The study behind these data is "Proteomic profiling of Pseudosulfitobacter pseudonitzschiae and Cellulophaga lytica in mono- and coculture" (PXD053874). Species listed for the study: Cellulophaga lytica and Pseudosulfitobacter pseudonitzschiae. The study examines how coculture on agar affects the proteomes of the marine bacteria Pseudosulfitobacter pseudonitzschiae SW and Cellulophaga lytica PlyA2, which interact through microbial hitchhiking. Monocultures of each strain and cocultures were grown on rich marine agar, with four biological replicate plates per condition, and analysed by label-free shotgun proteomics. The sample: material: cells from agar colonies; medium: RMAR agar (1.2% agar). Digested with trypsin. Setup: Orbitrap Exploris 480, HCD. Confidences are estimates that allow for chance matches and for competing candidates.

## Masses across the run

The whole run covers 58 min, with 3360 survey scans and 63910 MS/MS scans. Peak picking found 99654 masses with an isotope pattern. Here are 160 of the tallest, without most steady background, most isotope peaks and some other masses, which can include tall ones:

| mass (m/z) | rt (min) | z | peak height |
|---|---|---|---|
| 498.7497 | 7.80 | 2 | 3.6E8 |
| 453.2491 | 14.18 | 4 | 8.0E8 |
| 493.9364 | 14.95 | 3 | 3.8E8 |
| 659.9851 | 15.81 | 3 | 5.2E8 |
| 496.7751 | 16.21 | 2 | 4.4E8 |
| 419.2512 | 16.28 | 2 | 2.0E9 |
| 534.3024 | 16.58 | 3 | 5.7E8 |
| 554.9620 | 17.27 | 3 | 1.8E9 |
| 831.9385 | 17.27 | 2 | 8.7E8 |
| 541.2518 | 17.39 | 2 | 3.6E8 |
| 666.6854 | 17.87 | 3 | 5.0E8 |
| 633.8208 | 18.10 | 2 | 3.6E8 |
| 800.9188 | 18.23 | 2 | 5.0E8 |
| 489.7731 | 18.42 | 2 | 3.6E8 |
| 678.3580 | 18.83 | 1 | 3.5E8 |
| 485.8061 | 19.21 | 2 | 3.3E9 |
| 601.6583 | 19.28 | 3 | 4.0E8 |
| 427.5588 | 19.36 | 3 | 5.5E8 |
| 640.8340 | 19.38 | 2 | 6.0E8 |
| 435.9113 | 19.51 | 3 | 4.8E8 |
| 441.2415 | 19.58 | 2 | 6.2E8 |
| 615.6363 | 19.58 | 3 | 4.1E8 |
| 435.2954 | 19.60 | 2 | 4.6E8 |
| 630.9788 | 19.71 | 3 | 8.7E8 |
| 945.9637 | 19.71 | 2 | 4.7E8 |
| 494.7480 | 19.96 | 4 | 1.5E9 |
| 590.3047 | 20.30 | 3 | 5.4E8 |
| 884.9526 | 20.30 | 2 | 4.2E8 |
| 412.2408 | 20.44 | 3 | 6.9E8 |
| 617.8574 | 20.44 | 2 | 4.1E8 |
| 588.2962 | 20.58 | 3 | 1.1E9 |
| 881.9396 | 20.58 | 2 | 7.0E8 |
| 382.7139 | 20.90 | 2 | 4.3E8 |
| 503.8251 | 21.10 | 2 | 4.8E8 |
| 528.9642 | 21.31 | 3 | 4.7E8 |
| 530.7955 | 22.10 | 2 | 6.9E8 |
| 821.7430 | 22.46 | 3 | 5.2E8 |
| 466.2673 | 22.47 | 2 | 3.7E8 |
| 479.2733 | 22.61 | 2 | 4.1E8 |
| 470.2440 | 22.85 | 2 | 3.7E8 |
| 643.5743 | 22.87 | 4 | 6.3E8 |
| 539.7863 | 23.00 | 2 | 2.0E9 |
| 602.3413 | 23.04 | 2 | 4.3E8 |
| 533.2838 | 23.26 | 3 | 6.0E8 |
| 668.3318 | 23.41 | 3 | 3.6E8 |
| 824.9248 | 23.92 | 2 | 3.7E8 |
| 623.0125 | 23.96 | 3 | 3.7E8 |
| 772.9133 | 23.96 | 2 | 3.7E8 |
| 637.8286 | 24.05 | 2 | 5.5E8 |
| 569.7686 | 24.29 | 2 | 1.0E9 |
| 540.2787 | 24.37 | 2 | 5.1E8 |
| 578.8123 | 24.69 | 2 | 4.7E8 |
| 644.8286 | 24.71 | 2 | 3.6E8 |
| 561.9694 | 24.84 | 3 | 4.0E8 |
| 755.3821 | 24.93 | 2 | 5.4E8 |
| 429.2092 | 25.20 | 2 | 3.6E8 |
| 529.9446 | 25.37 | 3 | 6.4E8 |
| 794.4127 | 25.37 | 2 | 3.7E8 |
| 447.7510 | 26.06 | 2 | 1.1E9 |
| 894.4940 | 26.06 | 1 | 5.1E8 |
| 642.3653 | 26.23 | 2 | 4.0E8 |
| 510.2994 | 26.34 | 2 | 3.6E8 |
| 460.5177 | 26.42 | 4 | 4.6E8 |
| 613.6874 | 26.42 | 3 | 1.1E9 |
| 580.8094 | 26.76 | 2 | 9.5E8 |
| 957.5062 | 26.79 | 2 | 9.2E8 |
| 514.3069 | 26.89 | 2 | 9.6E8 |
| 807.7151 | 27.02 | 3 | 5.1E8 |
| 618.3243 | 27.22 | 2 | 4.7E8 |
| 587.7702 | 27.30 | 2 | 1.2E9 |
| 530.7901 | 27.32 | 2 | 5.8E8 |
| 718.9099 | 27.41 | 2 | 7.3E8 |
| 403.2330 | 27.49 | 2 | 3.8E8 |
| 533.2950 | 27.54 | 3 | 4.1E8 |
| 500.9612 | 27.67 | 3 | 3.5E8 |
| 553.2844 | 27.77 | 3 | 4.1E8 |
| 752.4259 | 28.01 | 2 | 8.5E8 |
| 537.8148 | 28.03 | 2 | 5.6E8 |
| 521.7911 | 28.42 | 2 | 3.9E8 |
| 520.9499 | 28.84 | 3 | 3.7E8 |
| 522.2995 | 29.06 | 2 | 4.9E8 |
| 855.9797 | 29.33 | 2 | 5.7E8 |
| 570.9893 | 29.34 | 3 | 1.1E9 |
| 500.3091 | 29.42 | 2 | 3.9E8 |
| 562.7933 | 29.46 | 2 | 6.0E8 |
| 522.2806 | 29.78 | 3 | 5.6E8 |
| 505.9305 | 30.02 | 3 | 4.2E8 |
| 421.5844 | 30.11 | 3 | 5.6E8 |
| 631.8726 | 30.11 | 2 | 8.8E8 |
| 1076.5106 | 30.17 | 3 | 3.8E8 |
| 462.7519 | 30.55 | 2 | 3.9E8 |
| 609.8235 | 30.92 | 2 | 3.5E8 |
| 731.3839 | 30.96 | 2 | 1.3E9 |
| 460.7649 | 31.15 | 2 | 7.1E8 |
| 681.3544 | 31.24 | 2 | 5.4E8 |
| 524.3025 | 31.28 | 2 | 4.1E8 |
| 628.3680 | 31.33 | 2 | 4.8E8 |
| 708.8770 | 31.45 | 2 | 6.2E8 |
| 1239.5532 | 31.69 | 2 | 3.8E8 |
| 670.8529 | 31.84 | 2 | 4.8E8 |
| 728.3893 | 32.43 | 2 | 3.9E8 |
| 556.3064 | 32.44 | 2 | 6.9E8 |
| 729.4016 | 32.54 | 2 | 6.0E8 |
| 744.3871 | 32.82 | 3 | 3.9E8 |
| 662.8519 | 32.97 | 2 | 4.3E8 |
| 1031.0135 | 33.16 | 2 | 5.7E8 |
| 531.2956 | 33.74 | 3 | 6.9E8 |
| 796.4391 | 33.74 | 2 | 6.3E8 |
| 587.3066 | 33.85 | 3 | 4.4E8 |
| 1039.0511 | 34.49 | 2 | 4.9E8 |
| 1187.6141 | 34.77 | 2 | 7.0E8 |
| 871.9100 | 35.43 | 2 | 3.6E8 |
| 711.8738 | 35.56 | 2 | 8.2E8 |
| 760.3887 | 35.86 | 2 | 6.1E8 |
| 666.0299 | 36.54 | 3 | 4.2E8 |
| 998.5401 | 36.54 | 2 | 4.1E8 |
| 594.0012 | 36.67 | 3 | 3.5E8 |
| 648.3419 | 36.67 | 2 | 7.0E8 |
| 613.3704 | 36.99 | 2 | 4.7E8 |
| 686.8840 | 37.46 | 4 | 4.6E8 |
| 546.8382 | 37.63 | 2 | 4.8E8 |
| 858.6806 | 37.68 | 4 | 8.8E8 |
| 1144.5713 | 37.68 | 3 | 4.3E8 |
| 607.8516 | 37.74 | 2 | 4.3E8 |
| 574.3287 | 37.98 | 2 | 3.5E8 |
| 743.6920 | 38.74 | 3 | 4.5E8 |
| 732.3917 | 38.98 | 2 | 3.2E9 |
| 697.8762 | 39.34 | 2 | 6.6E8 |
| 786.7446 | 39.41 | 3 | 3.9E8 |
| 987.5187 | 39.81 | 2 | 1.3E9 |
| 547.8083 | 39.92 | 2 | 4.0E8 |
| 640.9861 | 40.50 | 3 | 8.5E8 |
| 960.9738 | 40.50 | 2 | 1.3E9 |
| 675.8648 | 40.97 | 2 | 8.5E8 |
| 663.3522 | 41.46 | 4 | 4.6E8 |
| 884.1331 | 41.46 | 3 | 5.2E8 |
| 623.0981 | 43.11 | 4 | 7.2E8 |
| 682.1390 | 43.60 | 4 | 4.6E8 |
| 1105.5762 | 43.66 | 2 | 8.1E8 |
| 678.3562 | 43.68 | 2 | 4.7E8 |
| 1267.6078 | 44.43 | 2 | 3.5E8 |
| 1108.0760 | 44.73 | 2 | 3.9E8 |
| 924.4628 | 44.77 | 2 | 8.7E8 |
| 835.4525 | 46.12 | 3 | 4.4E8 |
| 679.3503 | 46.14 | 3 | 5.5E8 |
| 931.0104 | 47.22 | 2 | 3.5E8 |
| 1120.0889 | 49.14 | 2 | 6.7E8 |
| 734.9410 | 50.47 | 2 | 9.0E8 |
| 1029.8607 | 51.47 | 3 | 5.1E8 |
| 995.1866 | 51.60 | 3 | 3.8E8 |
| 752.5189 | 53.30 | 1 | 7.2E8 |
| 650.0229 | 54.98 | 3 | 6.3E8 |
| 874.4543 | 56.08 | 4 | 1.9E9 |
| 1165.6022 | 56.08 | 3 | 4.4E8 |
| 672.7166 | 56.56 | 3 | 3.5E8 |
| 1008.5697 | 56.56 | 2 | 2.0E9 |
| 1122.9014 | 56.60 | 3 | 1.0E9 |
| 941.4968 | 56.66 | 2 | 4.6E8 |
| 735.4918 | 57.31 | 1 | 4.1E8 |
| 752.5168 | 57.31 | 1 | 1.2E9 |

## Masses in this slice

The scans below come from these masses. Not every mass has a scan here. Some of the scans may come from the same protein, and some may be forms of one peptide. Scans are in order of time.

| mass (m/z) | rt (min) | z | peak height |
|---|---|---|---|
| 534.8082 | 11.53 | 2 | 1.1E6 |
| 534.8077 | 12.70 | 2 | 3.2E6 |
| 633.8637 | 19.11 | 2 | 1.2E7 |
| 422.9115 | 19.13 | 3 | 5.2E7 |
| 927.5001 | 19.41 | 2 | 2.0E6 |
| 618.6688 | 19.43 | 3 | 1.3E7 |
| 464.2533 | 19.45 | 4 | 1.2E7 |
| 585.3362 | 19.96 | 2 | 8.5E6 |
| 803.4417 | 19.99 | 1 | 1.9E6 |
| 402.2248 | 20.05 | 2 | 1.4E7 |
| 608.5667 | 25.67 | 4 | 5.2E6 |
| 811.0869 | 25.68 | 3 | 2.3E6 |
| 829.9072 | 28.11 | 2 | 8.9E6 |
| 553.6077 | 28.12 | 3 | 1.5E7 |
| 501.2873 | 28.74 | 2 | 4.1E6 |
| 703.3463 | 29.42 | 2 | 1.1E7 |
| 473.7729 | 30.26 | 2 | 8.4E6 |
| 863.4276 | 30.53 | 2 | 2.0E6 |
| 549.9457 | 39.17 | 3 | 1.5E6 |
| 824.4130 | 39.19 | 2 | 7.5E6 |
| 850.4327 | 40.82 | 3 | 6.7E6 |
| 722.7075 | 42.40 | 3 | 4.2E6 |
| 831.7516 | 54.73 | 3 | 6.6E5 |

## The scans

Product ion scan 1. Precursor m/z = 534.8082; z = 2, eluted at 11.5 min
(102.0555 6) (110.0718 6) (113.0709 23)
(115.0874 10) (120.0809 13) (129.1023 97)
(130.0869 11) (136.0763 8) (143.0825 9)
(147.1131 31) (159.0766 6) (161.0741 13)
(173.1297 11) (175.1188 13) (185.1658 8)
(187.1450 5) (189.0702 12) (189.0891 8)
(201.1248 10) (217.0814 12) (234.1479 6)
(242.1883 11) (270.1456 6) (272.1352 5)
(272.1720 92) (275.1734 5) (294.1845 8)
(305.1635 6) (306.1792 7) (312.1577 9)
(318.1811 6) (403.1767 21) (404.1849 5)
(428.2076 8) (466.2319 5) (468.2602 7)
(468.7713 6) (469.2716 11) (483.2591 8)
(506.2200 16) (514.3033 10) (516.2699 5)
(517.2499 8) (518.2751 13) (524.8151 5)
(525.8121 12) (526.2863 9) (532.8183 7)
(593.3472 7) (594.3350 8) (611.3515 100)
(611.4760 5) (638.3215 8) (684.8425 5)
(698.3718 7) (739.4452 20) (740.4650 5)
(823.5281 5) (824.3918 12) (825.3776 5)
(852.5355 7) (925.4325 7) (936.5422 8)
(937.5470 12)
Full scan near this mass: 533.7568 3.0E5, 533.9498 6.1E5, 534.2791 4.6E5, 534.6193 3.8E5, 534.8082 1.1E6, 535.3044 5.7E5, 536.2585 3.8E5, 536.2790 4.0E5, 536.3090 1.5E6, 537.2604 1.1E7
Matched peaks: 147.11 -> y1, 318.18 -> y3, 514.30 -> y5, 611.35 -> y6, 306.18 -> y6++, 739.45 -> y7, 852.54 -> y8, 217.08 -> b2, 129.10 -> y1-H2O, 130.09 -> y1-NH3, 594.34 -> y6-NH3, 936.54 -> y9-NH3, 468.77 -> y9-NH3++, 312.16 -> b3-H2O, 189.09 -> a2, 526.29 -> p-NH3++
Top candidate: DTLKPPVGNK
Estimated probability: 0.99

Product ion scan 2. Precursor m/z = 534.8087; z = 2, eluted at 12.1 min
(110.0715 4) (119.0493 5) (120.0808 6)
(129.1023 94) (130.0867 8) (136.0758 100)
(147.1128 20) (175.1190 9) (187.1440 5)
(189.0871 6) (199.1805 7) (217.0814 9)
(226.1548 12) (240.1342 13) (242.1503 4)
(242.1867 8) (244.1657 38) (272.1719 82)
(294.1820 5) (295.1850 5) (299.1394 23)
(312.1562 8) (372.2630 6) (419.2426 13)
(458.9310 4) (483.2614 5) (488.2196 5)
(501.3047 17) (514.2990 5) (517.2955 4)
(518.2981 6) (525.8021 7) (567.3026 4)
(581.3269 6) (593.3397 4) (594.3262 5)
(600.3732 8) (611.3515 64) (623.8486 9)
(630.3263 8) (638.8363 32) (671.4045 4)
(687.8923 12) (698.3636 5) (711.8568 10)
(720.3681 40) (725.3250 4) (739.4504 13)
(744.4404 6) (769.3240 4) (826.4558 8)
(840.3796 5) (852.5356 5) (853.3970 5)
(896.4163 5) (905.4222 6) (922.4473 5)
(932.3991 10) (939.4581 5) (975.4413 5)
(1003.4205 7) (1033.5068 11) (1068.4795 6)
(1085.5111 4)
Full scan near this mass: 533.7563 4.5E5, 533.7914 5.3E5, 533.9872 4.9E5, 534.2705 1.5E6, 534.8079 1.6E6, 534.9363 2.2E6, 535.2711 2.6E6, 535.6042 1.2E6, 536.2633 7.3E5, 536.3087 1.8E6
Same precursor as scan 1. The peaks in common include scan 1's b2, y1, y5, y6, y7 and y8.
Matched peaks: 147.11 -> y1, 514.30 -> y5, 611.35 -> y6, 739.45 -> y7, 852.54 -> y8, 217.08 -> b2, 129.10 -> y1-H2O, 130.09 -> y1-NH3, 594.33 -> y6-NH3, 312.16 -> b3-H2O, 189.09 -> a2, 525.80 -> p-H2O++
Top candidate: DTLKPPVGNK
Estimated probability: 0.99
Probable second peptide in the scan: YYDRYGNAVEKPK, 3+, precursor 534.94. Ions: 244.17 -> y2, 372.26 -> y3, 501.30 -> y4, 600.37 -> y5, 671.40 -> y6

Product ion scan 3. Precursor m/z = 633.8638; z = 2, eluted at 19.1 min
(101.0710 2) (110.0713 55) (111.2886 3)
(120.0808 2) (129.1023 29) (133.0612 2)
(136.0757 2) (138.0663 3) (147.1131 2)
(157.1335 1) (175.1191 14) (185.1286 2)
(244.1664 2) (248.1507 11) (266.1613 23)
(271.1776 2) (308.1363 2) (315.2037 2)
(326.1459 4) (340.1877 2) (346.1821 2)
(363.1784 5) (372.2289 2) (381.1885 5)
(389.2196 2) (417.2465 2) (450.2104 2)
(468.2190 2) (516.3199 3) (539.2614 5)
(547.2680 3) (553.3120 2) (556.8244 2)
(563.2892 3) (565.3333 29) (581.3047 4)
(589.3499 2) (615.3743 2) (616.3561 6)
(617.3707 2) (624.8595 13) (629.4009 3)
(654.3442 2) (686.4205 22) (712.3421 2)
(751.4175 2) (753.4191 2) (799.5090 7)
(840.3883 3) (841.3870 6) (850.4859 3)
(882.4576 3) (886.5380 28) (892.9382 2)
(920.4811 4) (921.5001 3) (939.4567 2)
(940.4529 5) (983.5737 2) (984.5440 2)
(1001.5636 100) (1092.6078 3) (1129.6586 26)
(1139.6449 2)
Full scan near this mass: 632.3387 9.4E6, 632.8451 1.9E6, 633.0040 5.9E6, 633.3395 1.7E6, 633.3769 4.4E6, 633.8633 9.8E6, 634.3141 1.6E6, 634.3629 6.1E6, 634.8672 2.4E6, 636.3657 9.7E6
Matched peaks: 175.12 -> y1, 417.25 -> y3, 516.32 -> y4, 629.40 -> y5, 315.20 -> y5++, 686.42 -> y6, 799.51 -> y7, 886.54 -> y8, 1001.56 -> y9, 1129.66 -> y10, 565.33 -> y10++, 266.16 -> b2, 381.19 -> b3, 468.22 -> b4, 581.30 -> b5, 751.42 -> b7, 850.49 -> b8, 1092.61 -> b10, 984.54 -> y9-NH3, 556.82 -> y10-NH3++, 248.15 -> b2-H2O, 363.18 -> b3-H2O, 450.21 -> b4-H2O, 563.29 -> b5-H2O, 553.31 -> a5, 624.86 -> p-H2O++, 110.07 -> imm(H)
Top candidate: HKDSIGLVIER
Estimated probability: 0.99

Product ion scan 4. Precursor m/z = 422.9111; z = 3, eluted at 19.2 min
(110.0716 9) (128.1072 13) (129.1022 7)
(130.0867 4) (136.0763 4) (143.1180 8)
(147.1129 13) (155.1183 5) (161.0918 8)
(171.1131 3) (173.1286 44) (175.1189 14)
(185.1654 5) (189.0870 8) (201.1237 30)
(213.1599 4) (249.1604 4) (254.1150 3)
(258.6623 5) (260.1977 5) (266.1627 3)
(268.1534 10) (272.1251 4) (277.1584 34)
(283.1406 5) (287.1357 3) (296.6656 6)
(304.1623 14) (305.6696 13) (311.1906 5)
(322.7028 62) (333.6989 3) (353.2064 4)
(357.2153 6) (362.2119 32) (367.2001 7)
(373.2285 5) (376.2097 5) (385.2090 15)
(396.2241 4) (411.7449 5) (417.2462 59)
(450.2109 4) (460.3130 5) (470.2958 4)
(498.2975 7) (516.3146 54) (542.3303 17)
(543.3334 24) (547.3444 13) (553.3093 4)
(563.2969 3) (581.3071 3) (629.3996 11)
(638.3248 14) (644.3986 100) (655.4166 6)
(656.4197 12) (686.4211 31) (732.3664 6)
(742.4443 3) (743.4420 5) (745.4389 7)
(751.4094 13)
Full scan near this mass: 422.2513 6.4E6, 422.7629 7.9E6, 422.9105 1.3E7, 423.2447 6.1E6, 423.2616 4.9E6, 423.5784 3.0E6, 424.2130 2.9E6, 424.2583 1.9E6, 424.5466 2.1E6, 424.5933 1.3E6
Same neutral mass as scan 3, in a different charge state and at about the same time. Shared peaks include scan 3's b2, b5, b7, y1, y3, y4, y5 and y6.
Matched peaks: 175.12 -> y1, 304.16 -> y2, 417.25 -> y3, 516.31 -> y4, 258.66 -> y4++, 629.40 -> y5, 686.42 -> y6, 266.16 -> b2, 581.31 -> b5, 638.32 -> b6, 751.41 -> b7, 376.21 -> b7++, 287.14 -> y2-NH3, 498.30 -> y4-H2O, 450.21 -> b4-H2O, 563.30 -> b5-H2O, 367.20 -> b7-H2O++, 553.31 -> a5, 110.07 -> imm(H)
Top candidate: HKDSIGLVIER
Estimated probability: 0.99
Probable second peptide in the scan: VTPSSIIK, 2+, precursor 422.76. Ions: 147.11 -> y1, 201.12 -> b2, 260.20 -> y2, 385.21 -> b4, 460.31 -> y4, 547.34 -> y5, 644.40 -> y6

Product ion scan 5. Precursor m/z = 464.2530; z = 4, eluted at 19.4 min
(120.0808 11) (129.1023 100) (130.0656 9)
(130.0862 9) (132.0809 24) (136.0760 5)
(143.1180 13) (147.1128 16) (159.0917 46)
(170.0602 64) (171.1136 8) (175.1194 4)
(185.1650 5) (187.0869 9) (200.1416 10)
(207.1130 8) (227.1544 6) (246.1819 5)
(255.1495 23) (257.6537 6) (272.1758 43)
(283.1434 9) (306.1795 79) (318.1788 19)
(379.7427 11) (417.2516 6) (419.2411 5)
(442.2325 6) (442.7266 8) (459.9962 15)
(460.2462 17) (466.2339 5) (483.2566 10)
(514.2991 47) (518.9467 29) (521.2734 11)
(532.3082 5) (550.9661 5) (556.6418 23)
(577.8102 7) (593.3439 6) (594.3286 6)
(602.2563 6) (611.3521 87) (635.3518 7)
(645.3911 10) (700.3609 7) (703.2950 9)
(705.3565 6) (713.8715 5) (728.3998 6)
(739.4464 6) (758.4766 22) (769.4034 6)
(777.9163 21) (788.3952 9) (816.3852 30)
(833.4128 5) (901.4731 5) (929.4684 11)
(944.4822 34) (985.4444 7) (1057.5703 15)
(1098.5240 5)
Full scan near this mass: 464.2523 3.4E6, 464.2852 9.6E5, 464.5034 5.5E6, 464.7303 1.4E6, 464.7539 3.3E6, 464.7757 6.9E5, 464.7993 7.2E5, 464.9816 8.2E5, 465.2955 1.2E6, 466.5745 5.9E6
Against scan 2, this peptide measures about 785.38 Da heavier. Recurring here: that scan's y1, y5, y6 and y7.
Matched peaks: 147.11 -> y1, 318.18 -> y3, 514.30 -> y5, 257.65 -> y5++, 611.35 -> y6, 306.18 -> y6++, 739.45 -> y7, 777.92 -> y14++, 518.95 -> y14+++, 556.64 -> y15+++, 129.10 -> y1-H2O, 130.09 -> y1-NH3, 594.33 -> y6-NH3, 769.40 -> y14-NH3++, 985.44 -> b8-NH3, 1098.52 -> b9-NH3, 272.18 -> a2, 460.00 -> p-NH3++++, 159.09 -> imm(W), 460.25 -> p-NH3++++ isotope
Top candidate: WISENRDTLKPPVGNK
Estimated probability: 0.99

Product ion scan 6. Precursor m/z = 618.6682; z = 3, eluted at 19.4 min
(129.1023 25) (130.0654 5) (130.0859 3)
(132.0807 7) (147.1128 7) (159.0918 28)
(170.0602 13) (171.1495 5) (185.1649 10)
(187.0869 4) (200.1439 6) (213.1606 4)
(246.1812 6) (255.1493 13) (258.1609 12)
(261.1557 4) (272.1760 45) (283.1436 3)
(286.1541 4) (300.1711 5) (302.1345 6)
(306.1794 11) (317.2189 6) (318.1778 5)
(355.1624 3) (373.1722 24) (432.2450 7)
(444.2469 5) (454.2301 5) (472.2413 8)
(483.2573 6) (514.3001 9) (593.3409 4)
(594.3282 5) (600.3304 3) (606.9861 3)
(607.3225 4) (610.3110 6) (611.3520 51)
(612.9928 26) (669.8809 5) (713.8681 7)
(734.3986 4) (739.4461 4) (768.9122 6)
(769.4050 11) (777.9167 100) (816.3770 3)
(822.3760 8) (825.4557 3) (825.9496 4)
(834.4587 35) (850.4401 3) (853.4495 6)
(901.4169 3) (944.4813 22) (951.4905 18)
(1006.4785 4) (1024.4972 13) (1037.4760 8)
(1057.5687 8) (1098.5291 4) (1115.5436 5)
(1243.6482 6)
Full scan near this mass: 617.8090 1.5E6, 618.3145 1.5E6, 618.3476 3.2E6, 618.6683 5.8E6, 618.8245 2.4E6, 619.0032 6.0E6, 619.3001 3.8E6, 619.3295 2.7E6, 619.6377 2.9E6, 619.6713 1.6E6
Same neutral mass as scan 5, at another charge and at about the same time. The peaks in common include scan 5's y1, y3, y5, y6, y6++, y7 and y14++.
Matched peaks: 147.11 -> y1, 261.16 -> y2, 318.18 -> y3, 514.30 -> y5, 611.35 -> y6, 306.18 -> y6++, 739.45 -> y7, 669.88 -> y12++, 734.40 -> y13++, 777.92 -> y14++, 834.46 -> y15++, 300.17 -> b2, 901.42 -> b7, 1115.54 -> b9, 1243.65 -> b10, 768.91 -> b13++, 129.10 -> y1-H2O, 130.09 -> y1-NH3, 594.33 -> y6-NH3, 769.41 -> y14-NH3++, 825.46 -> y15-H2O++, 825.95 -> y15-NH3++, 1098.53 -> b9-NH3, 272.18 -> a2, 612.99 -> p-NH3+++, 159.09 -> imm(W)
Top candidate: WISENRDTLKPPVGNK
Estimated probability: 0.99

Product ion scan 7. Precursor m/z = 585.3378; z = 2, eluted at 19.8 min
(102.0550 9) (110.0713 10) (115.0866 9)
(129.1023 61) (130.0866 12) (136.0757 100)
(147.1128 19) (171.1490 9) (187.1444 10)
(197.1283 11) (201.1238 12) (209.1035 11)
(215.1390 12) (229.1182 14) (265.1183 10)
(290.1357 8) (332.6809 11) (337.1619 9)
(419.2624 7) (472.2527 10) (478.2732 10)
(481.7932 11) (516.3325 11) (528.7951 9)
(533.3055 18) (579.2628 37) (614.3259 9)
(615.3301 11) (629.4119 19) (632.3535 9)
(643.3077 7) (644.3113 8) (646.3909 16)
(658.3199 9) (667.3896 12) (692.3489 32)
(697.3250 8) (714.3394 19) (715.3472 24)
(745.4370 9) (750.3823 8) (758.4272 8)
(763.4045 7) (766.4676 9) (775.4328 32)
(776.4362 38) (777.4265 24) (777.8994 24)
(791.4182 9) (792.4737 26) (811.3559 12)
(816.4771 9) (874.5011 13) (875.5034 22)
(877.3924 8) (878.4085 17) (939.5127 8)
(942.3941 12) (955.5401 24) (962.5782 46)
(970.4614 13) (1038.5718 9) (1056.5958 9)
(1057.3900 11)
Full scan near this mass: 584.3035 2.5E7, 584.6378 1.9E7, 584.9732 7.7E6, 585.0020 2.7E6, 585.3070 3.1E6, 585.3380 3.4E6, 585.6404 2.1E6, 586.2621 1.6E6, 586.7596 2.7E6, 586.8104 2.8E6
Matched peaks: 147.11 -> y1, 516.33 -> y4, 629.41 -> y5, 792.47 -> y6, 955.54 -> y7, 478.27 -> y7++, 1056.60 -> y8, 528.80 -> y8++, 215.14 -> b2, 129.10 -> y1-H2O, 130.09 -> y1-NH3, 775.43 -> y6-NH3, 1038.57 -> y8-H2O, 197.13 -> b2-H2O, 187.14 -> a2, 136.08 -> imm(Y)
Top candidate: ITYYIVNRK
Estimated probability: 0.99
Probable second peptide in the scan: AHQQNIVPVVHQALAK, 3+, precursor 585.00. Ions: 209.10 -> b2, 337.16 -> b3, 579.26 -> b5, 667.39 -> y6, 692.35 -> b6, 791.42 -> b7, 962.58 -> y9

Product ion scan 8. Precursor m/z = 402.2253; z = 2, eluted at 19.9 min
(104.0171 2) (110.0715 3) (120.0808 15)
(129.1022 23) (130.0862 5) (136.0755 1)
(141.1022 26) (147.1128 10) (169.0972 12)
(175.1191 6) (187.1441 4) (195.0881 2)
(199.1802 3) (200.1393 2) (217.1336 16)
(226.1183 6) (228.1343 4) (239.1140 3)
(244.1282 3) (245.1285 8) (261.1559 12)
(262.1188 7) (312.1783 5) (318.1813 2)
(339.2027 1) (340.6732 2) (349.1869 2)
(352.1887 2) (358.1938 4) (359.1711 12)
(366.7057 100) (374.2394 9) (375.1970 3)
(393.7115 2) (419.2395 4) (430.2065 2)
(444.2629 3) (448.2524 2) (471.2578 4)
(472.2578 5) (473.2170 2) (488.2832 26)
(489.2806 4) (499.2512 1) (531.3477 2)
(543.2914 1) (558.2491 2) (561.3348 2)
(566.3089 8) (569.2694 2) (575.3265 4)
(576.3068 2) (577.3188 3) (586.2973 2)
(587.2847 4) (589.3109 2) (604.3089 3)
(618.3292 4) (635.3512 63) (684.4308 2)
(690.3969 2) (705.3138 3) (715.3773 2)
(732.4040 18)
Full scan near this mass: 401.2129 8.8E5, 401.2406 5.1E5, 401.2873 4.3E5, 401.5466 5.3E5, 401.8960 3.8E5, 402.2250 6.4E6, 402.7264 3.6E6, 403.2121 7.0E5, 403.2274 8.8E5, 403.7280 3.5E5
Matched peaks: 147.11 -> y1, 261.16 -> y2, 374.24 -> y3, 488.28 -> y4, 635.35 -> y5, 318.18 -> y5++, 732.40 -> y6, 366.71 -> y6++, 169.10 -> b2, 430.21 -> b4, 543.29 -> b5, 129.10 -> y1-H2O, 130.09 -> y1-NH3, 244.13 -> y2-NH3, 471.26 -> y4-NH3, 618.33 -> y5-NH3, 715.38 -> y6-NH3, 358.19 -> y6-NH3++, 141.10 -> a2, 393.71 -> p-NH3++, 200.14 -> int NL-CO, 217.13 -> int PF-CO, 228.13 -> int NL, 245.13 -> int PF, 262.12 -> int FN, 359.17 -> int PFN, 472.26 -> int PFNL, 586.30 -> int PFNLN, 120.08 -> imm(F)
Top candidate: APFNLNK
Estimated probability: 0.99

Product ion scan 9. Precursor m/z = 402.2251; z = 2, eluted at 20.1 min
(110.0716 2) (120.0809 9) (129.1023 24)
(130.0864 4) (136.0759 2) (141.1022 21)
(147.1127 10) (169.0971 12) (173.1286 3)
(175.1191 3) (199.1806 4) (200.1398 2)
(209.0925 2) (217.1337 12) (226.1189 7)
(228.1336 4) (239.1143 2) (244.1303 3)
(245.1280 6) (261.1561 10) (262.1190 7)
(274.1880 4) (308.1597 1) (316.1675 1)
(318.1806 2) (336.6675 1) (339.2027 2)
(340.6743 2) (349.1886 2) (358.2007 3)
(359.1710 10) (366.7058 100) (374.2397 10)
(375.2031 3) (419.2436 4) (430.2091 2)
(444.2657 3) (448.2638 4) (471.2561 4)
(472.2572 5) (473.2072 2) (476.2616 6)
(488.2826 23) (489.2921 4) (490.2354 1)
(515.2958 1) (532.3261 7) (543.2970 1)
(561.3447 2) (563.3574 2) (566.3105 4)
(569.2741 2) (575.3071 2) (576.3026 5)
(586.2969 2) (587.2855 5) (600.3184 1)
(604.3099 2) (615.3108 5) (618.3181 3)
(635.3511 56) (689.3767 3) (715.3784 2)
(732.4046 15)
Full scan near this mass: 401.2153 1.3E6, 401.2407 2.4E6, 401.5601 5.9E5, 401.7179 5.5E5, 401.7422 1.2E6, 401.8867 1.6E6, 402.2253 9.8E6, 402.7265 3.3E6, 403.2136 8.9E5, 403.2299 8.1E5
Same precursor as scan 8 and at about the same time. Shared peaks include that scan's y1, y2, y3, y4, y5, y5++, y6 and y6++.
Matched peaks: 147.11 -> y1, 261.16 -> y2, 374.24 -> y3, 488.28 -> y4, 635.35 -> y5, 318.18 -> y5++, 732.40 -> y6, 366.71 -> y6++, 169.10 -> b2, 316.17 -> b3, 430.21 -> b4, 543.30 -> b5, 129.10 -> y1-H2O, 130.09 -> y1-NH3, 244.13 -> y2-NH3, 471.26 -> y4-NH3, 715.38 -> y6-NH3, 141.10 -> a2, 515.30 -> a5, 200.14 -> int NL-CO, 217.13 -> int PF-CO, 228.13 -> int NL, 245.13 -> int PF, 262.12 -> int FN, 359.17 -> int PFN, 375.20 -> int FNL, 472.26 -> int PFNL, 586.30 -> int PFNLN, 120.08 -> imm(F)
Top candidate: APFNLNK
Estimated probability: 0.99

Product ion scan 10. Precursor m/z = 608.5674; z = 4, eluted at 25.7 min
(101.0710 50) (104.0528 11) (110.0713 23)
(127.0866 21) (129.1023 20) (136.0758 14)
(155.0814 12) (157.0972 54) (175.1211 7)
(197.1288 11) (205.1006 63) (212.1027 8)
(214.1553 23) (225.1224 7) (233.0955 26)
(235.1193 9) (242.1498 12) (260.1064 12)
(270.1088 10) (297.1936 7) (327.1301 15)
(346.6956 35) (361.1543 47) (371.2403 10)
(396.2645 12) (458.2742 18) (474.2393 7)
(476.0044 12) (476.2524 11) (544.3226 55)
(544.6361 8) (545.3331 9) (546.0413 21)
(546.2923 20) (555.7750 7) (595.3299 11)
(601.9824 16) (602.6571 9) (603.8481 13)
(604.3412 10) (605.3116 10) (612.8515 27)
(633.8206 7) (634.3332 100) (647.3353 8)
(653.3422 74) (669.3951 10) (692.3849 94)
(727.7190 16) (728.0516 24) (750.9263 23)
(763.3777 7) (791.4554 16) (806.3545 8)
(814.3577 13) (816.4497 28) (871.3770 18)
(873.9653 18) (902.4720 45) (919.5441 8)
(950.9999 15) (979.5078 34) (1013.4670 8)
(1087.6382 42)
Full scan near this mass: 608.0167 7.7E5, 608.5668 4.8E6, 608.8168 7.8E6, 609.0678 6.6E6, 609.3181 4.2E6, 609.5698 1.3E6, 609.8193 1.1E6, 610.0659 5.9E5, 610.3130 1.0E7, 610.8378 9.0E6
Matched peaks: 175.12 -> y1, 371.24 -> y3, 458.27 -> y4, 595.33 -> y5, 692.38 -> y6, 346.70 -> y6++, 791.46 -> y7, 919.54 -> y8, 1087.64 -> y10, 544.32 -> y10++, 612.85 -> y11++, 669.40 -> y12++, 750.93 -> y13++, 816.45 -> y14++, 544.64 -> y14+++, 873.97 -> y15++, 902.47 -> y16++, 601.98 -> y16+++, 951.00 -> y17++, 634.33 -> y17+++, 979.51 -> y18++, 653.34 -> y18+++, 233.10 -> b2, 361.15 -> b3, 474.24 -> b4, 603.85 -> y11-H2O++, 604.34 -> y11-NH3++, 205.10 -> a2, 127.09 -> int GP-CO, 155.08 -> int GP, 197.13 -> int VP, 212.10 -> int GPG, 214.16 -> int QL-CO, 235.12 -> int HP, 242.15 -> int QL, 260.11 -> int MQ, 270.11 -> int PGD, 297.19 -> int PAK, 327.13 -> int GPGD, 101.07 -> imm(Q), 104.05 -> imm(M), 110.07 -> imm(H), 136.08 -> imm(Y)
Top candidate: TMQLGPGDMYLHPAKVPHSPVR
Estimated probability: 0.99

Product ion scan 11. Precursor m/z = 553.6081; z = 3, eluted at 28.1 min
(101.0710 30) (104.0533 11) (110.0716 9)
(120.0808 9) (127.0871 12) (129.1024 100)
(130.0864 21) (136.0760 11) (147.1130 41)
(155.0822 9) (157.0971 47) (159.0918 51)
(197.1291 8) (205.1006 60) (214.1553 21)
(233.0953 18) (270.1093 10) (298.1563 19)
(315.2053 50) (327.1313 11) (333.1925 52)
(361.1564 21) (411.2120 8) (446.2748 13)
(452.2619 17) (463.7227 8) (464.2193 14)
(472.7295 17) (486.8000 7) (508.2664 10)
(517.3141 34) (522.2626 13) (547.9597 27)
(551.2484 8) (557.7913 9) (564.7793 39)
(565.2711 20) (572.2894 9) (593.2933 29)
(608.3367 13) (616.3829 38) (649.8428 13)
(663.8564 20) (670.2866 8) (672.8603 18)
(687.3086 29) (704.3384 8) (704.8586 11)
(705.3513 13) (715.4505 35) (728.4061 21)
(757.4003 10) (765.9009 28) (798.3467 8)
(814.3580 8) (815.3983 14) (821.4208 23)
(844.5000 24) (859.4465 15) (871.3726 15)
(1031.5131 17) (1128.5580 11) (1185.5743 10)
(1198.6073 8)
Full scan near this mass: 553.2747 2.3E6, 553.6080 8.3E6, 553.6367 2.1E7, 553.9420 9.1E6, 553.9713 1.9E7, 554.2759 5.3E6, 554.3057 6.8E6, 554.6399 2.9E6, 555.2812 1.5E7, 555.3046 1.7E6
Relative to scan 10, this peptide measures about 772.44 Da lighter. Recurring here: scan 10's b2 and b3. Moved by the same mass, divided by the ion's charge: that scan's y10 to 315.21 (y3 here), y17++ to 564.78 (y10++ here), y18++ to 593.29 (y11++ here).
Matched peaks: 147.11 -> y1, 315.21 -> y3, 452.26 -> y4, 728.41 -> y6, 859.45 -> y7, 1031.51 -> y9, 1128.56 -> y10, 564.78 -> y10++, 1185.57 -> y11, 593.29 -> y11++, 649.84 -> y12++, 233.10 -> b2, 361.16 -> b3, 129.10 -> y1-H2O, 130.09 -> y1-NH3, 704.86 -> y13-H2O++, 705.35 -> y13-NH3++, 205.10 -> a2, 270.11 -> int PGD, 327.13 -> int GPGD, 101.07 -> imm(Q), 104.05 -> imm(M), 110.07 -> imm(H), 136.08 -> imm(Y)
Top candidate: TMQLGPGDMYLHPAK
Estimated probability: 0.99
Probable second peptide in the scan: KWEAGDKEVVALWK, 3+, precursor 553.64. Ions: 333.19 -> y2, 446.27 -> y3, 517.31 -> y4, 616.38 -> y5, 687.31 -> b6, 715.45 -> y6, 844.50 -> y7

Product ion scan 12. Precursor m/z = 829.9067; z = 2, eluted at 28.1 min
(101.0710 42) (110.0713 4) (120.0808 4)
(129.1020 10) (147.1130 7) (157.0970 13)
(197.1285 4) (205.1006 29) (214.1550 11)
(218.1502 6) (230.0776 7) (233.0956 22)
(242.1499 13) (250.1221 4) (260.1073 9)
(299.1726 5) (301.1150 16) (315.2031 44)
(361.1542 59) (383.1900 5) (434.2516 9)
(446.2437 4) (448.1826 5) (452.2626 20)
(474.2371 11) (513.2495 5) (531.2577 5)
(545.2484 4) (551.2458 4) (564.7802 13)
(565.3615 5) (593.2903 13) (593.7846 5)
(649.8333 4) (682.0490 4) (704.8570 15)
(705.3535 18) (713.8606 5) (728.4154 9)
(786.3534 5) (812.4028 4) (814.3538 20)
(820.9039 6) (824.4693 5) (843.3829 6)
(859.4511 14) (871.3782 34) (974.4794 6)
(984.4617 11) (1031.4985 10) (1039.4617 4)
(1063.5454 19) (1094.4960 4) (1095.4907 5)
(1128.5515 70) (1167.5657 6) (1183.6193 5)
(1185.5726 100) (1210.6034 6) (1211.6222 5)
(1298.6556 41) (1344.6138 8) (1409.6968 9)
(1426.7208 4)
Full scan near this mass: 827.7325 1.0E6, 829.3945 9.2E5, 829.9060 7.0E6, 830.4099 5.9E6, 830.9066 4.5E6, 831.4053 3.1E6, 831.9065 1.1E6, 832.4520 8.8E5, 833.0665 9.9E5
The same neutral mass as scan 11, at another charge and at about the same time. Shared peaks include that scan's y6, y7, y9, y10, y10++, y11, y11++ and y12++.
Matched peaks: 147.11 -> y1, 218.15 -> y2, 315.20 -> y3, 452.26 -> y4, 728.42 -> y6, 859.45 -> y7, 974.48 -> y8, 1031.50 -> y9, 1128.55 -> y10, 564.78 -> y10++, 1185.57 -> y11, 593.29 -> y11++, 1298.66 -> y12, 649.83 -> y12++, 1426.72 -> y13, 713.86 -> y13++, 233.10 -> b2, 361.15 -> b3, 474.24 -> b4, 531.26 -> b5, 1344.61 -> b12, 129.10 -> y1-H2O, 434.25 -> y4-H2O, 1167.57 -> y11-H2O, 1409.70 -> y13-NH3, 704.86 -> y13-H2O++, 705.35 -> y13-NH3++, 513.25 -> b5-H2O, 205.10 -> a2, 446.24 -> a4, 820.90 -> p-H2O++, 214.16 -> int QL-CO, 242.15 -> int QL, 260.11 -> int MQ, 299.17 -> int QLG, 101.07 -> imm(Q), 110.07 -> imm(H)
Top candidate: TMQLGPGDMYLHPAK
Estimated probability: 0.99

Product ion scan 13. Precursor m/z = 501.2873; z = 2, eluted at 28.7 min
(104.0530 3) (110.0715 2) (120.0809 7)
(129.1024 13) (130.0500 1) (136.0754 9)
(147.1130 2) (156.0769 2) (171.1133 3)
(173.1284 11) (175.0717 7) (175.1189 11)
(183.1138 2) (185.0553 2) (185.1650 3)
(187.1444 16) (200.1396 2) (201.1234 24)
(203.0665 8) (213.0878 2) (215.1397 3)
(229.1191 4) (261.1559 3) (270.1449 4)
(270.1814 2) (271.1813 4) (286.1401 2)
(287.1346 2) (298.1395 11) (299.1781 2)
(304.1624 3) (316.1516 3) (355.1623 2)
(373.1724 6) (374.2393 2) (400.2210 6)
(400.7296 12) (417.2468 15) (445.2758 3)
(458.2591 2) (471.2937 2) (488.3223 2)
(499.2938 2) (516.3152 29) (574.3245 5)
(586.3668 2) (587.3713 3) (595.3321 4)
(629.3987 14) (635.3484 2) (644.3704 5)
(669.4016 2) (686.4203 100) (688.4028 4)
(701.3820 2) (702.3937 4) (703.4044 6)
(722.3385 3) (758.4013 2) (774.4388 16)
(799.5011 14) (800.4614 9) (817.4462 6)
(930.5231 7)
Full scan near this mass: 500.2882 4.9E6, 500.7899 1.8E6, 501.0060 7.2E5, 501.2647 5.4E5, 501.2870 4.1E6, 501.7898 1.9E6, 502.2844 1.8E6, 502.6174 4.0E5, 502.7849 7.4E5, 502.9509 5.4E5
Against scan 4, this peptide measures about 265.15 Da lighter. Shared peaks include that scan's y1, y2, y3, y4, y5 and y6. Shifted by that mass: scan 4's b5 to 316.15 (b3 here), b6 to 373.17 (b4 here).
Matched peaks: 175.12 -> y1, 304.16 -> y2, 417.25 -> y3, 516.32 -> y4, 629.40 -> y5, 686.42 -> y6, 799.50 -> y7, 203.07 -> b2, 316.15 -> b3, 373.17 -> b4, 287.13 -> y2-NH3, 400.22 -> y3-NH3, 185.06 -> b2-H2O, 298.14 -> b3-H2O, 355.16 -> b4-H2O, 175.07 -> a2, 171.11 -> int IG, 173.13 -> int SI-CO, 183.11 -> int SI-H2O, 201.12 -> int SI, 270.18 -> int GLV
Top candidate: DSIGLVIER
Estimated probability: 0.99
Probable second peptide in the scan: DLSLEALNK, 2+, precursor 501.78. Ions: 147.11 -> y1, 229.12 -> b2, 261.16 -> y2, 374.24 -> y3, 445.28 -> y4, 574.32 -> y5, 774.44 -> y7

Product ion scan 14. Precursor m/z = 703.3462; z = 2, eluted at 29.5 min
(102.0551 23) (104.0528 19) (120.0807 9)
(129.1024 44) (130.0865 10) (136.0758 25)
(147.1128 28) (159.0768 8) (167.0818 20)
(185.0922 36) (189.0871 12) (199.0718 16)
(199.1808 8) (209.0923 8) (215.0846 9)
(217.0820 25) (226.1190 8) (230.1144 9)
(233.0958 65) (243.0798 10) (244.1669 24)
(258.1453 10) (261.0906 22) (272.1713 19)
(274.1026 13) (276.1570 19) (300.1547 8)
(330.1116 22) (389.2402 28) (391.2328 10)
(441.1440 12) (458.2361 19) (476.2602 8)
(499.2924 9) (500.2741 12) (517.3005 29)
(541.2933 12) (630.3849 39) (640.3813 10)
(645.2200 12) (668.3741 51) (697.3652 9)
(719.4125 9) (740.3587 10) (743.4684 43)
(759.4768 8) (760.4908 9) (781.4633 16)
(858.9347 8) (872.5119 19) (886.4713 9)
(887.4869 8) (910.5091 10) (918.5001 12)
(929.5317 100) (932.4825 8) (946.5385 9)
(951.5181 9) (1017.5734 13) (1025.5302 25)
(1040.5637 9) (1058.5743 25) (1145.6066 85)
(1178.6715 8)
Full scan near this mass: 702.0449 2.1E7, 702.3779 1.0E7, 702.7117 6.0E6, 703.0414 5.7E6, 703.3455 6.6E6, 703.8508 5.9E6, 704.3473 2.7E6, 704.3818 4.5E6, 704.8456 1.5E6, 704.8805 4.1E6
Matched peaks: 147.11 -> y1, 276.16 -> y2, 389.24 -> y3, 517.30 -> y4, 630.38 -> y5, 743.47 -> y6, 872.51 -> y7, 929.53 -> y8, 1058.57 -> y9, 1145.61 -> y10, 261.09 -> b2, 129.10 -> y1-H2O, 130.09 -> y1-NH3, 258.15 -> y2-H2O, 499.29 -> y4-H2O, 500.27 -> y4-NH3, 1040.56 -> y9-H2O, 243.08 -> b2-H2O, 330.11 -> b3-H2O, 645.22 -> b6-H2O, 102.06 -> a1, 233.10 -> a2, 189.09 -> int SE-CO, 199.07 -> int SE-H2O, 217.08 -> int SE, 274.10 -> int SEG, 300.15 -> int GEL, 104.05 -> imm(M)
Top candidate: EMSEGELLQIEK
Estimated probability: 0.99

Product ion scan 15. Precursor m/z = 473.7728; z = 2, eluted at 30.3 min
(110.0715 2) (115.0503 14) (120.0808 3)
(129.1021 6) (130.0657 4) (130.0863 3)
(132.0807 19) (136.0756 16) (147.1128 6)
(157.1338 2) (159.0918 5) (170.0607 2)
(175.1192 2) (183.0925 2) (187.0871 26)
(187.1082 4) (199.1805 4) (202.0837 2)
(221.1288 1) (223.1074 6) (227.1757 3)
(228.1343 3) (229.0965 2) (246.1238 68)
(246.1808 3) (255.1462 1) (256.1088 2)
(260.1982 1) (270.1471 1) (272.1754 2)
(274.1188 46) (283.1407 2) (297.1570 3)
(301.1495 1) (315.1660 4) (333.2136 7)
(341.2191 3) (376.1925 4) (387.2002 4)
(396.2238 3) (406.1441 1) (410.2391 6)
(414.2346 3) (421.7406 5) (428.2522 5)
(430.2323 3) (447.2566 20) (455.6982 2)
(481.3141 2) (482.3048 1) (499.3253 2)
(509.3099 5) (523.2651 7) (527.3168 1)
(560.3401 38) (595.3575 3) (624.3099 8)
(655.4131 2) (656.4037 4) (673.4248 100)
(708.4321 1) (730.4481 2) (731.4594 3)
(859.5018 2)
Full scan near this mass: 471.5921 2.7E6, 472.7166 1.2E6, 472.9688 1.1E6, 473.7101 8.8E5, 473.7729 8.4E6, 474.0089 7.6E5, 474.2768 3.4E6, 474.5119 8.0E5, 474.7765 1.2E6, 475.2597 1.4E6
Matched peaks: 147.11 -> y1, 246.18 -> y2, 333.21 -> y3, 447.26 -> y4, 560.34 -> y5, 673.42 -> y6, 859.50 -> y7, 274.12 -> b2, 387.20 -> b3, 129.10 -> y1-H2O, 130.09 -> y1-NH3, 430.23 -> y4-NH3, 655.41 -> y6-H2O, 656.40 -> y6-NH3, 421.74 -> y7-NH3++, 256.11 -> b2-H2O, 246.12 -> a2, 187.11 -> int SV, 199.18 -> int LI-CO, 202.08 -> int NS, 227.18 -> int LI, 228.13 -> int IN, 283.14 -> int NSV-H2O, 297.16 -> int INS-H2O, 301.15 -> int NSV, 315.17 -> int INS, 341.22 -> int LIN, 414.23 -> int INSV, 428.25 -> int LINS, 159.09 -> imm(W)
Top candidate: SWLINSVK
Estimated probability: 0.99

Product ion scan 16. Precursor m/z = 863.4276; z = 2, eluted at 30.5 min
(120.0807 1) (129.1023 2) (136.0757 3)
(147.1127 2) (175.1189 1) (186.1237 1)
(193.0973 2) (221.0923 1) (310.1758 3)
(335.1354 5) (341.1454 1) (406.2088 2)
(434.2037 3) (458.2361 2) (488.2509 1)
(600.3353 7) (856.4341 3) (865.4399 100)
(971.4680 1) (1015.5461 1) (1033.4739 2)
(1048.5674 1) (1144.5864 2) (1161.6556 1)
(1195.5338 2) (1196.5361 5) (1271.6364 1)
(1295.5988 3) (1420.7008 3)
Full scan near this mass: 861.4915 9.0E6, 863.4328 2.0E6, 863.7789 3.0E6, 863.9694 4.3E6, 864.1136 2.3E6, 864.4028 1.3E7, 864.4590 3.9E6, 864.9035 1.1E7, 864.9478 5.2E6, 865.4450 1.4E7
Matched peaks: none
Top candidate: not identified

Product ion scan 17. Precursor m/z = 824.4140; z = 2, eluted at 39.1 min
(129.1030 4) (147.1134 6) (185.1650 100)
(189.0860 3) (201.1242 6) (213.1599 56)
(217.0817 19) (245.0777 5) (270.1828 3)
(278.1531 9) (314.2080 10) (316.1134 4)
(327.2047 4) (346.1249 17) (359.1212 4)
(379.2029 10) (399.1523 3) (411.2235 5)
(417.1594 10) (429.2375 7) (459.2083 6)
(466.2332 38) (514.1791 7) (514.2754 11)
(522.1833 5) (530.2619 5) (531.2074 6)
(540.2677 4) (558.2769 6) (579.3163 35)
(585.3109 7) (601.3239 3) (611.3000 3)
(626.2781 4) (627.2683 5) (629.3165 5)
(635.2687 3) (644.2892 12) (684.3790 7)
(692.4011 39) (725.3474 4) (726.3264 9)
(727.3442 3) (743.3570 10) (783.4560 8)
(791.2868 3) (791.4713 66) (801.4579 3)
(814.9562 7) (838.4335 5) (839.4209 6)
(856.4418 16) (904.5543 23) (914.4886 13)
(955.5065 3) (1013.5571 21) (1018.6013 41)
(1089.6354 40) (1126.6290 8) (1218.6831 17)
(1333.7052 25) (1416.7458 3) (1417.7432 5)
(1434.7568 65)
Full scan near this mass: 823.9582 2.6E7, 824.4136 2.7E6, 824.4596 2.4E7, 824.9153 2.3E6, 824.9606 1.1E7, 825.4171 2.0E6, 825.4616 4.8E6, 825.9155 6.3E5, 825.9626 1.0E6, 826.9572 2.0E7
Matched peaks: 514.28 -> y5, 585.31 -> y6, 684.38 -> y7, 914.49 -> y9, 1013.56 -> y10, 359.12 -> b4, 522.18 -> b5, 635.27 -> b6
Top candidate: DAGDYIVMVVAGPNAR
Estimated probability: 0.90
Probable second peptide in the scan: LVTDEANIVILSTMK, 2+, precursor 823.96. Ions: 147.11 -> y1, 213.16 -> b2, 278.15 -> y2, 314.21 -> b3, 379.20 -> y3, 429.24 -> b4, 466.23 -> y4, 558.28 -> b5, 579.32 -> y5, 629.32 -> b6, 692.40 -> y6, 743.36 -> b7, 791.47 -> y7, 856.44 -> b8, 904.55 -> y8, 955.51 -> b9, 1018.60 -> y9, 1089.64 -> y10, 1218.68 -> y11, 1333.71 -> y12, 1434.76 -> y13

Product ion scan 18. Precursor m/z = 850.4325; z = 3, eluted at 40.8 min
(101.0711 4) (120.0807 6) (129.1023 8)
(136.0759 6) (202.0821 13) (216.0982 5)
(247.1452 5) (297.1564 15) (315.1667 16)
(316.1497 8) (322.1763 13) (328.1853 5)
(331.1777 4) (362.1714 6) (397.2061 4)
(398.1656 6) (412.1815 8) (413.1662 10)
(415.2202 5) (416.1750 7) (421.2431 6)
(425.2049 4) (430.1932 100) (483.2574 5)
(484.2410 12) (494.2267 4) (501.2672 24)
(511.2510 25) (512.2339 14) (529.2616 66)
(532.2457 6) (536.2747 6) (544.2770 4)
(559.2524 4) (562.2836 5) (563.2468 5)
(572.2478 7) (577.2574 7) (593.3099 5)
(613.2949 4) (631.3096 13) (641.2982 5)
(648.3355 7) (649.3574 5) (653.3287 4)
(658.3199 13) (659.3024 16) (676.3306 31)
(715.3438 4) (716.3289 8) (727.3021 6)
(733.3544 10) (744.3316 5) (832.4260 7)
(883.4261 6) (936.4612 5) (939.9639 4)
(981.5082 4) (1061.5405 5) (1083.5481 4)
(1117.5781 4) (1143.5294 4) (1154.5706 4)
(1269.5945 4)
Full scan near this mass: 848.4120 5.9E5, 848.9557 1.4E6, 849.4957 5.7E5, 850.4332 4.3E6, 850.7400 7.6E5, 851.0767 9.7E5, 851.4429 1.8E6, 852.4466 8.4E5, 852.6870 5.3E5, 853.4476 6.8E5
Matched peaks: 572.25 -> y10++, 883.43 -> y16++, 939.96 -> y17++, 1117.58 -> y20++, 216.10 -> b3, 315.17 -> b4, 129.10 -> y1-H2O, 659.30 -> y6-H2O, 563.25 -> y10-H2O++, 297.16 -> b4-H2O, 101.07 -> a2
Top candidate: GASVIELIHTATLVHDDVVDDSNK with an M+1 precursor
Estimated probability: 0.60

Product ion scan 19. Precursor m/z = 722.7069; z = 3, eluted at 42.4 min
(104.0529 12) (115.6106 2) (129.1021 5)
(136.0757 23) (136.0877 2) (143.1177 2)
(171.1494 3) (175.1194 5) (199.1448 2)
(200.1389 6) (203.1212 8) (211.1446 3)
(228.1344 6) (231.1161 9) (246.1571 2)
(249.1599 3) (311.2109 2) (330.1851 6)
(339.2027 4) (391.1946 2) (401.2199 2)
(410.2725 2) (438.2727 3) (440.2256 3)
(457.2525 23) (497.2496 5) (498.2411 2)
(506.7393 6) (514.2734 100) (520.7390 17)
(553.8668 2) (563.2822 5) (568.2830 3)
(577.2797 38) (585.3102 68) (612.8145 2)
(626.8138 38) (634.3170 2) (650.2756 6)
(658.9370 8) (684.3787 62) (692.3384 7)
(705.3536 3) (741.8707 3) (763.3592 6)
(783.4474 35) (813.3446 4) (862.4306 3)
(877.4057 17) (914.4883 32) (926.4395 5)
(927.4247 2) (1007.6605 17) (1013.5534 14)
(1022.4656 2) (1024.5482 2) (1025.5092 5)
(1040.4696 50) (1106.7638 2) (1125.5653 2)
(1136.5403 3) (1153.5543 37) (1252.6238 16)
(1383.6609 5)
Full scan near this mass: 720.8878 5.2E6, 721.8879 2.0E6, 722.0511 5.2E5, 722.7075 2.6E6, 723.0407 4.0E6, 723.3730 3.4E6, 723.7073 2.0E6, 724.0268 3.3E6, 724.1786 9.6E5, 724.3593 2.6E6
Against scan 17, this peptide measures about 518.29 Da heavier. Shared peaks include scan 17's y5, y6, y7, y9 and y10. Moved by the same mass: scan 17's b4 to 877.41 (b8 here), b5 to 1040.47 (b9 here), b6 to 1153.55 (b10 here).
Matched peaks: 175.12 -> y1, 246.16 -> y2, 457.25 -> y4, 514.27 -> y5, 585.31 -> y6, 684.38 -> y7, 783.45 -> y8, 914.49 -> y9, 1013.55 -> y10, 228.13 -> b2, 391.19 -> b3, 634.32 -> b5, 705.35 -> b6, 877.41 -> b8, 1040.47 -> b9, 520.74 -> b9++, 1153.55 -> b10, 577.28 -> b10++, 1252.62 -> b11, 626.81 -> b11++, 1383.66 -> b12, 692.34 -> b12++, 741.87 -> b13++, 440.23 -> y4-NH3, 497.25 -> y5-NH3, 568.28 -> y6-NH3, 1022.47 -> b9-H2O, 200.14 -> a2, 1125.57 -> a10, 171.15 -> int VV-CO, 199.14 -> int VV, 203.12 -> int VM-CO, 231.12 -> int VM, 330.19 -> int VMV, 401.22 -> int MVVA, 104.05 -> imm(M), 136.08 -> imm(Y)
Top candidate: NLYKDAGDYIVMVVAGPNAR
Estimated probability: 0.99

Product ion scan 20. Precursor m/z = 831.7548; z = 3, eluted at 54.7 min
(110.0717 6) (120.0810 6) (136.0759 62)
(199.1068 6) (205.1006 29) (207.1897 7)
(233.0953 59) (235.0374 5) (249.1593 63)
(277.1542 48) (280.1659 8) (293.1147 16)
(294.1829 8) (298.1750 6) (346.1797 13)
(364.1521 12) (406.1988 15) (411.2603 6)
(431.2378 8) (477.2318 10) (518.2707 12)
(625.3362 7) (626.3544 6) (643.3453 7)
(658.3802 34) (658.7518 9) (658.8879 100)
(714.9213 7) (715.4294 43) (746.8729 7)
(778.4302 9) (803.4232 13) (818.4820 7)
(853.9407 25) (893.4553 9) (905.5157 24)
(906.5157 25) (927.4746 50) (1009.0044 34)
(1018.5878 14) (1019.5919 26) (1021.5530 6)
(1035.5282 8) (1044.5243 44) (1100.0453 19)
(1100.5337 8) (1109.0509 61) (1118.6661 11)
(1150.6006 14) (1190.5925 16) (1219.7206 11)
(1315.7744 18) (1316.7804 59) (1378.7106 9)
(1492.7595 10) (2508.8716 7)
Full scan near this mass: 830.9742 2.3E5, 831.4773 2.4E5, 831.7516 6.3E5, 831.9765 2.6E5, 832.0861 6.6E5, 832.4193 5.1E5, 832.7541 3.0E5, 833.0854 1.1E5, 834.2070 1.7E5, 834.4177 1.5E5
Matched peaks: 294.18 -> y2, 431.24 -> y3, 518.27 -> y4, 778.43 -> y6, 893.46 -> y7, 1021.55 -> y8, 1150.60 -> y9, 1378.71 -> y11, 1492.76 -> y12, 746.87 -> y12++, 803.42 -> y13++, 853.94 -> y14++, 927.47 -> y15++, 1009.00 -> y16++, 1044.52 -> y17++, 1109.05 -> y18++, 1190.59 -> y19++, 277.15 -> b2, 406.20 -> b3, 477.23 -> b4, 1100.53 -> b18++, 1035.53 -> y17-H2O++, 1100.05 -> y18-H2O++, 249.16 -> a2, 293.11 -> int YE, 364.15 -> int YEA, 110.07 -> imm(H), 120.08 -> imm(F), 136.08 -> imm(Y)
Top candidate: LYEAYFTLNDIEKDFLSHFK
Estimated probability: 0.99

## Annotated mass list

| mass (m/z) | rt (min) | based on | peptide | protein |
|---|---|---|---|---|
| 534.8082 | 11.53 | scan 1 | DTLKPPVGNK | nbaC |
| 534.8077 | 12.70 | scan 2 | DTLKPPVGNK | nbaC |
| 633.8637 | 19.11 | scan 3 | HKDSIGLVIER | nbaC |
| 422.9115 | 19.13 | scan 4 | HKDSIGLVIER | nbaC |
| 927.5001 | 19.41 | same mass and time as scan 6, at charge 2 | WISENRDTLKPPVGNK | nbaC |
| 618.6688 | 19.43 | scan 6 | WISENRDTLKPPVGNK | nbaC |
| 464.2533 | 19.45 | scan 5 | WISENRDTLKPPVGNK | nbaC |
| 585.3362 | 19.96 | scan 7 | ITYYIVNRK | Trans-hexaprenyltranstransferase (F0RDQ8) |
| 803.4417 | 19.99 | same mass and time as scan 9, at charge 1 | APFNLNK | nbaC |
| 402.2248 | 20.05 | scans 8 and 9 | APFNLNK | nbaC |
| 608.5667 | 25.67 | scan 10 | TMQLGPGDMYLHPAKVPHSPVR | nbaC |
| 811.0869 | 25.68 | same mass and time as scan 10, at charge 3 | TMQLGPGDMYLHPAKVPHSPVR | nbaC |
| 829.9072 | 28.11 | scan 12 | TMQLGPGDMYLHPAK | nbaC |
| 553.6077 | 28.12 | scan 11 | TMQLGPGDMYLHPAK | nbaC |
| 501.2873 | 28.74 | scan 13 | DSIGLVIER | nbaC |
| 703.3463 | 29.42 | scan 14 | EMSEGELLQIEK | Trans-hexaprenyltranstransferase (F0RDQ8) |
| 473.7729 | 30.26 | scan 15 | SWLINSVK | Trans-hexaprenyltranstransferase (F0RDQ8) |
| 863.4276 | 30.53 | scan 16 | unknown | - |
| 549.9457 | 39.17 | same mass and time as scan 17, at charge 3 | DAGDYIVMVVAGPNAR | nbaC |
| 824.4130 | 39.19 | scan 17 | DAGDYIVMVVAGPNAR | nbaC |
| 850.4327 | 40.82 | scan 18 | GASVIELIHTATLVHDDVVDDSNK with an M+1 precursor (uncertain) | Trans-hexaprenyltranstransferase (F0RDQ8), if the peptide is right |
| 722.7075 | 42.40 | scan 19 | NLYKDAGDYIVMVVAGPNAR | nbaC |
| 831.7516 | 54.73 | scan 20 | LYEAYFTLNDIEKDFLSHFK | nbaC |

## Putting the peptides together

- Scans 1, 2, 3, 4, 5, 6, 8, 9, 10, 11, 12, 13, 17, 19 and 20: 10 peptides of 3-hydroxyanthranilate 3,4-dioxygenase (nbaC, F0RFK7). These scans cover residues 5-47, 78-110 and 132-151 of its 180 residues.
- Scans 7, 14 and 15: 3 peptides of Trans-hexaprenyltranstransferase (Celly_1997, F0RDQ8). These scans cover residues 36-44, 144-155 and 254-261 of its 325 residues. Scan 18 may belong here too.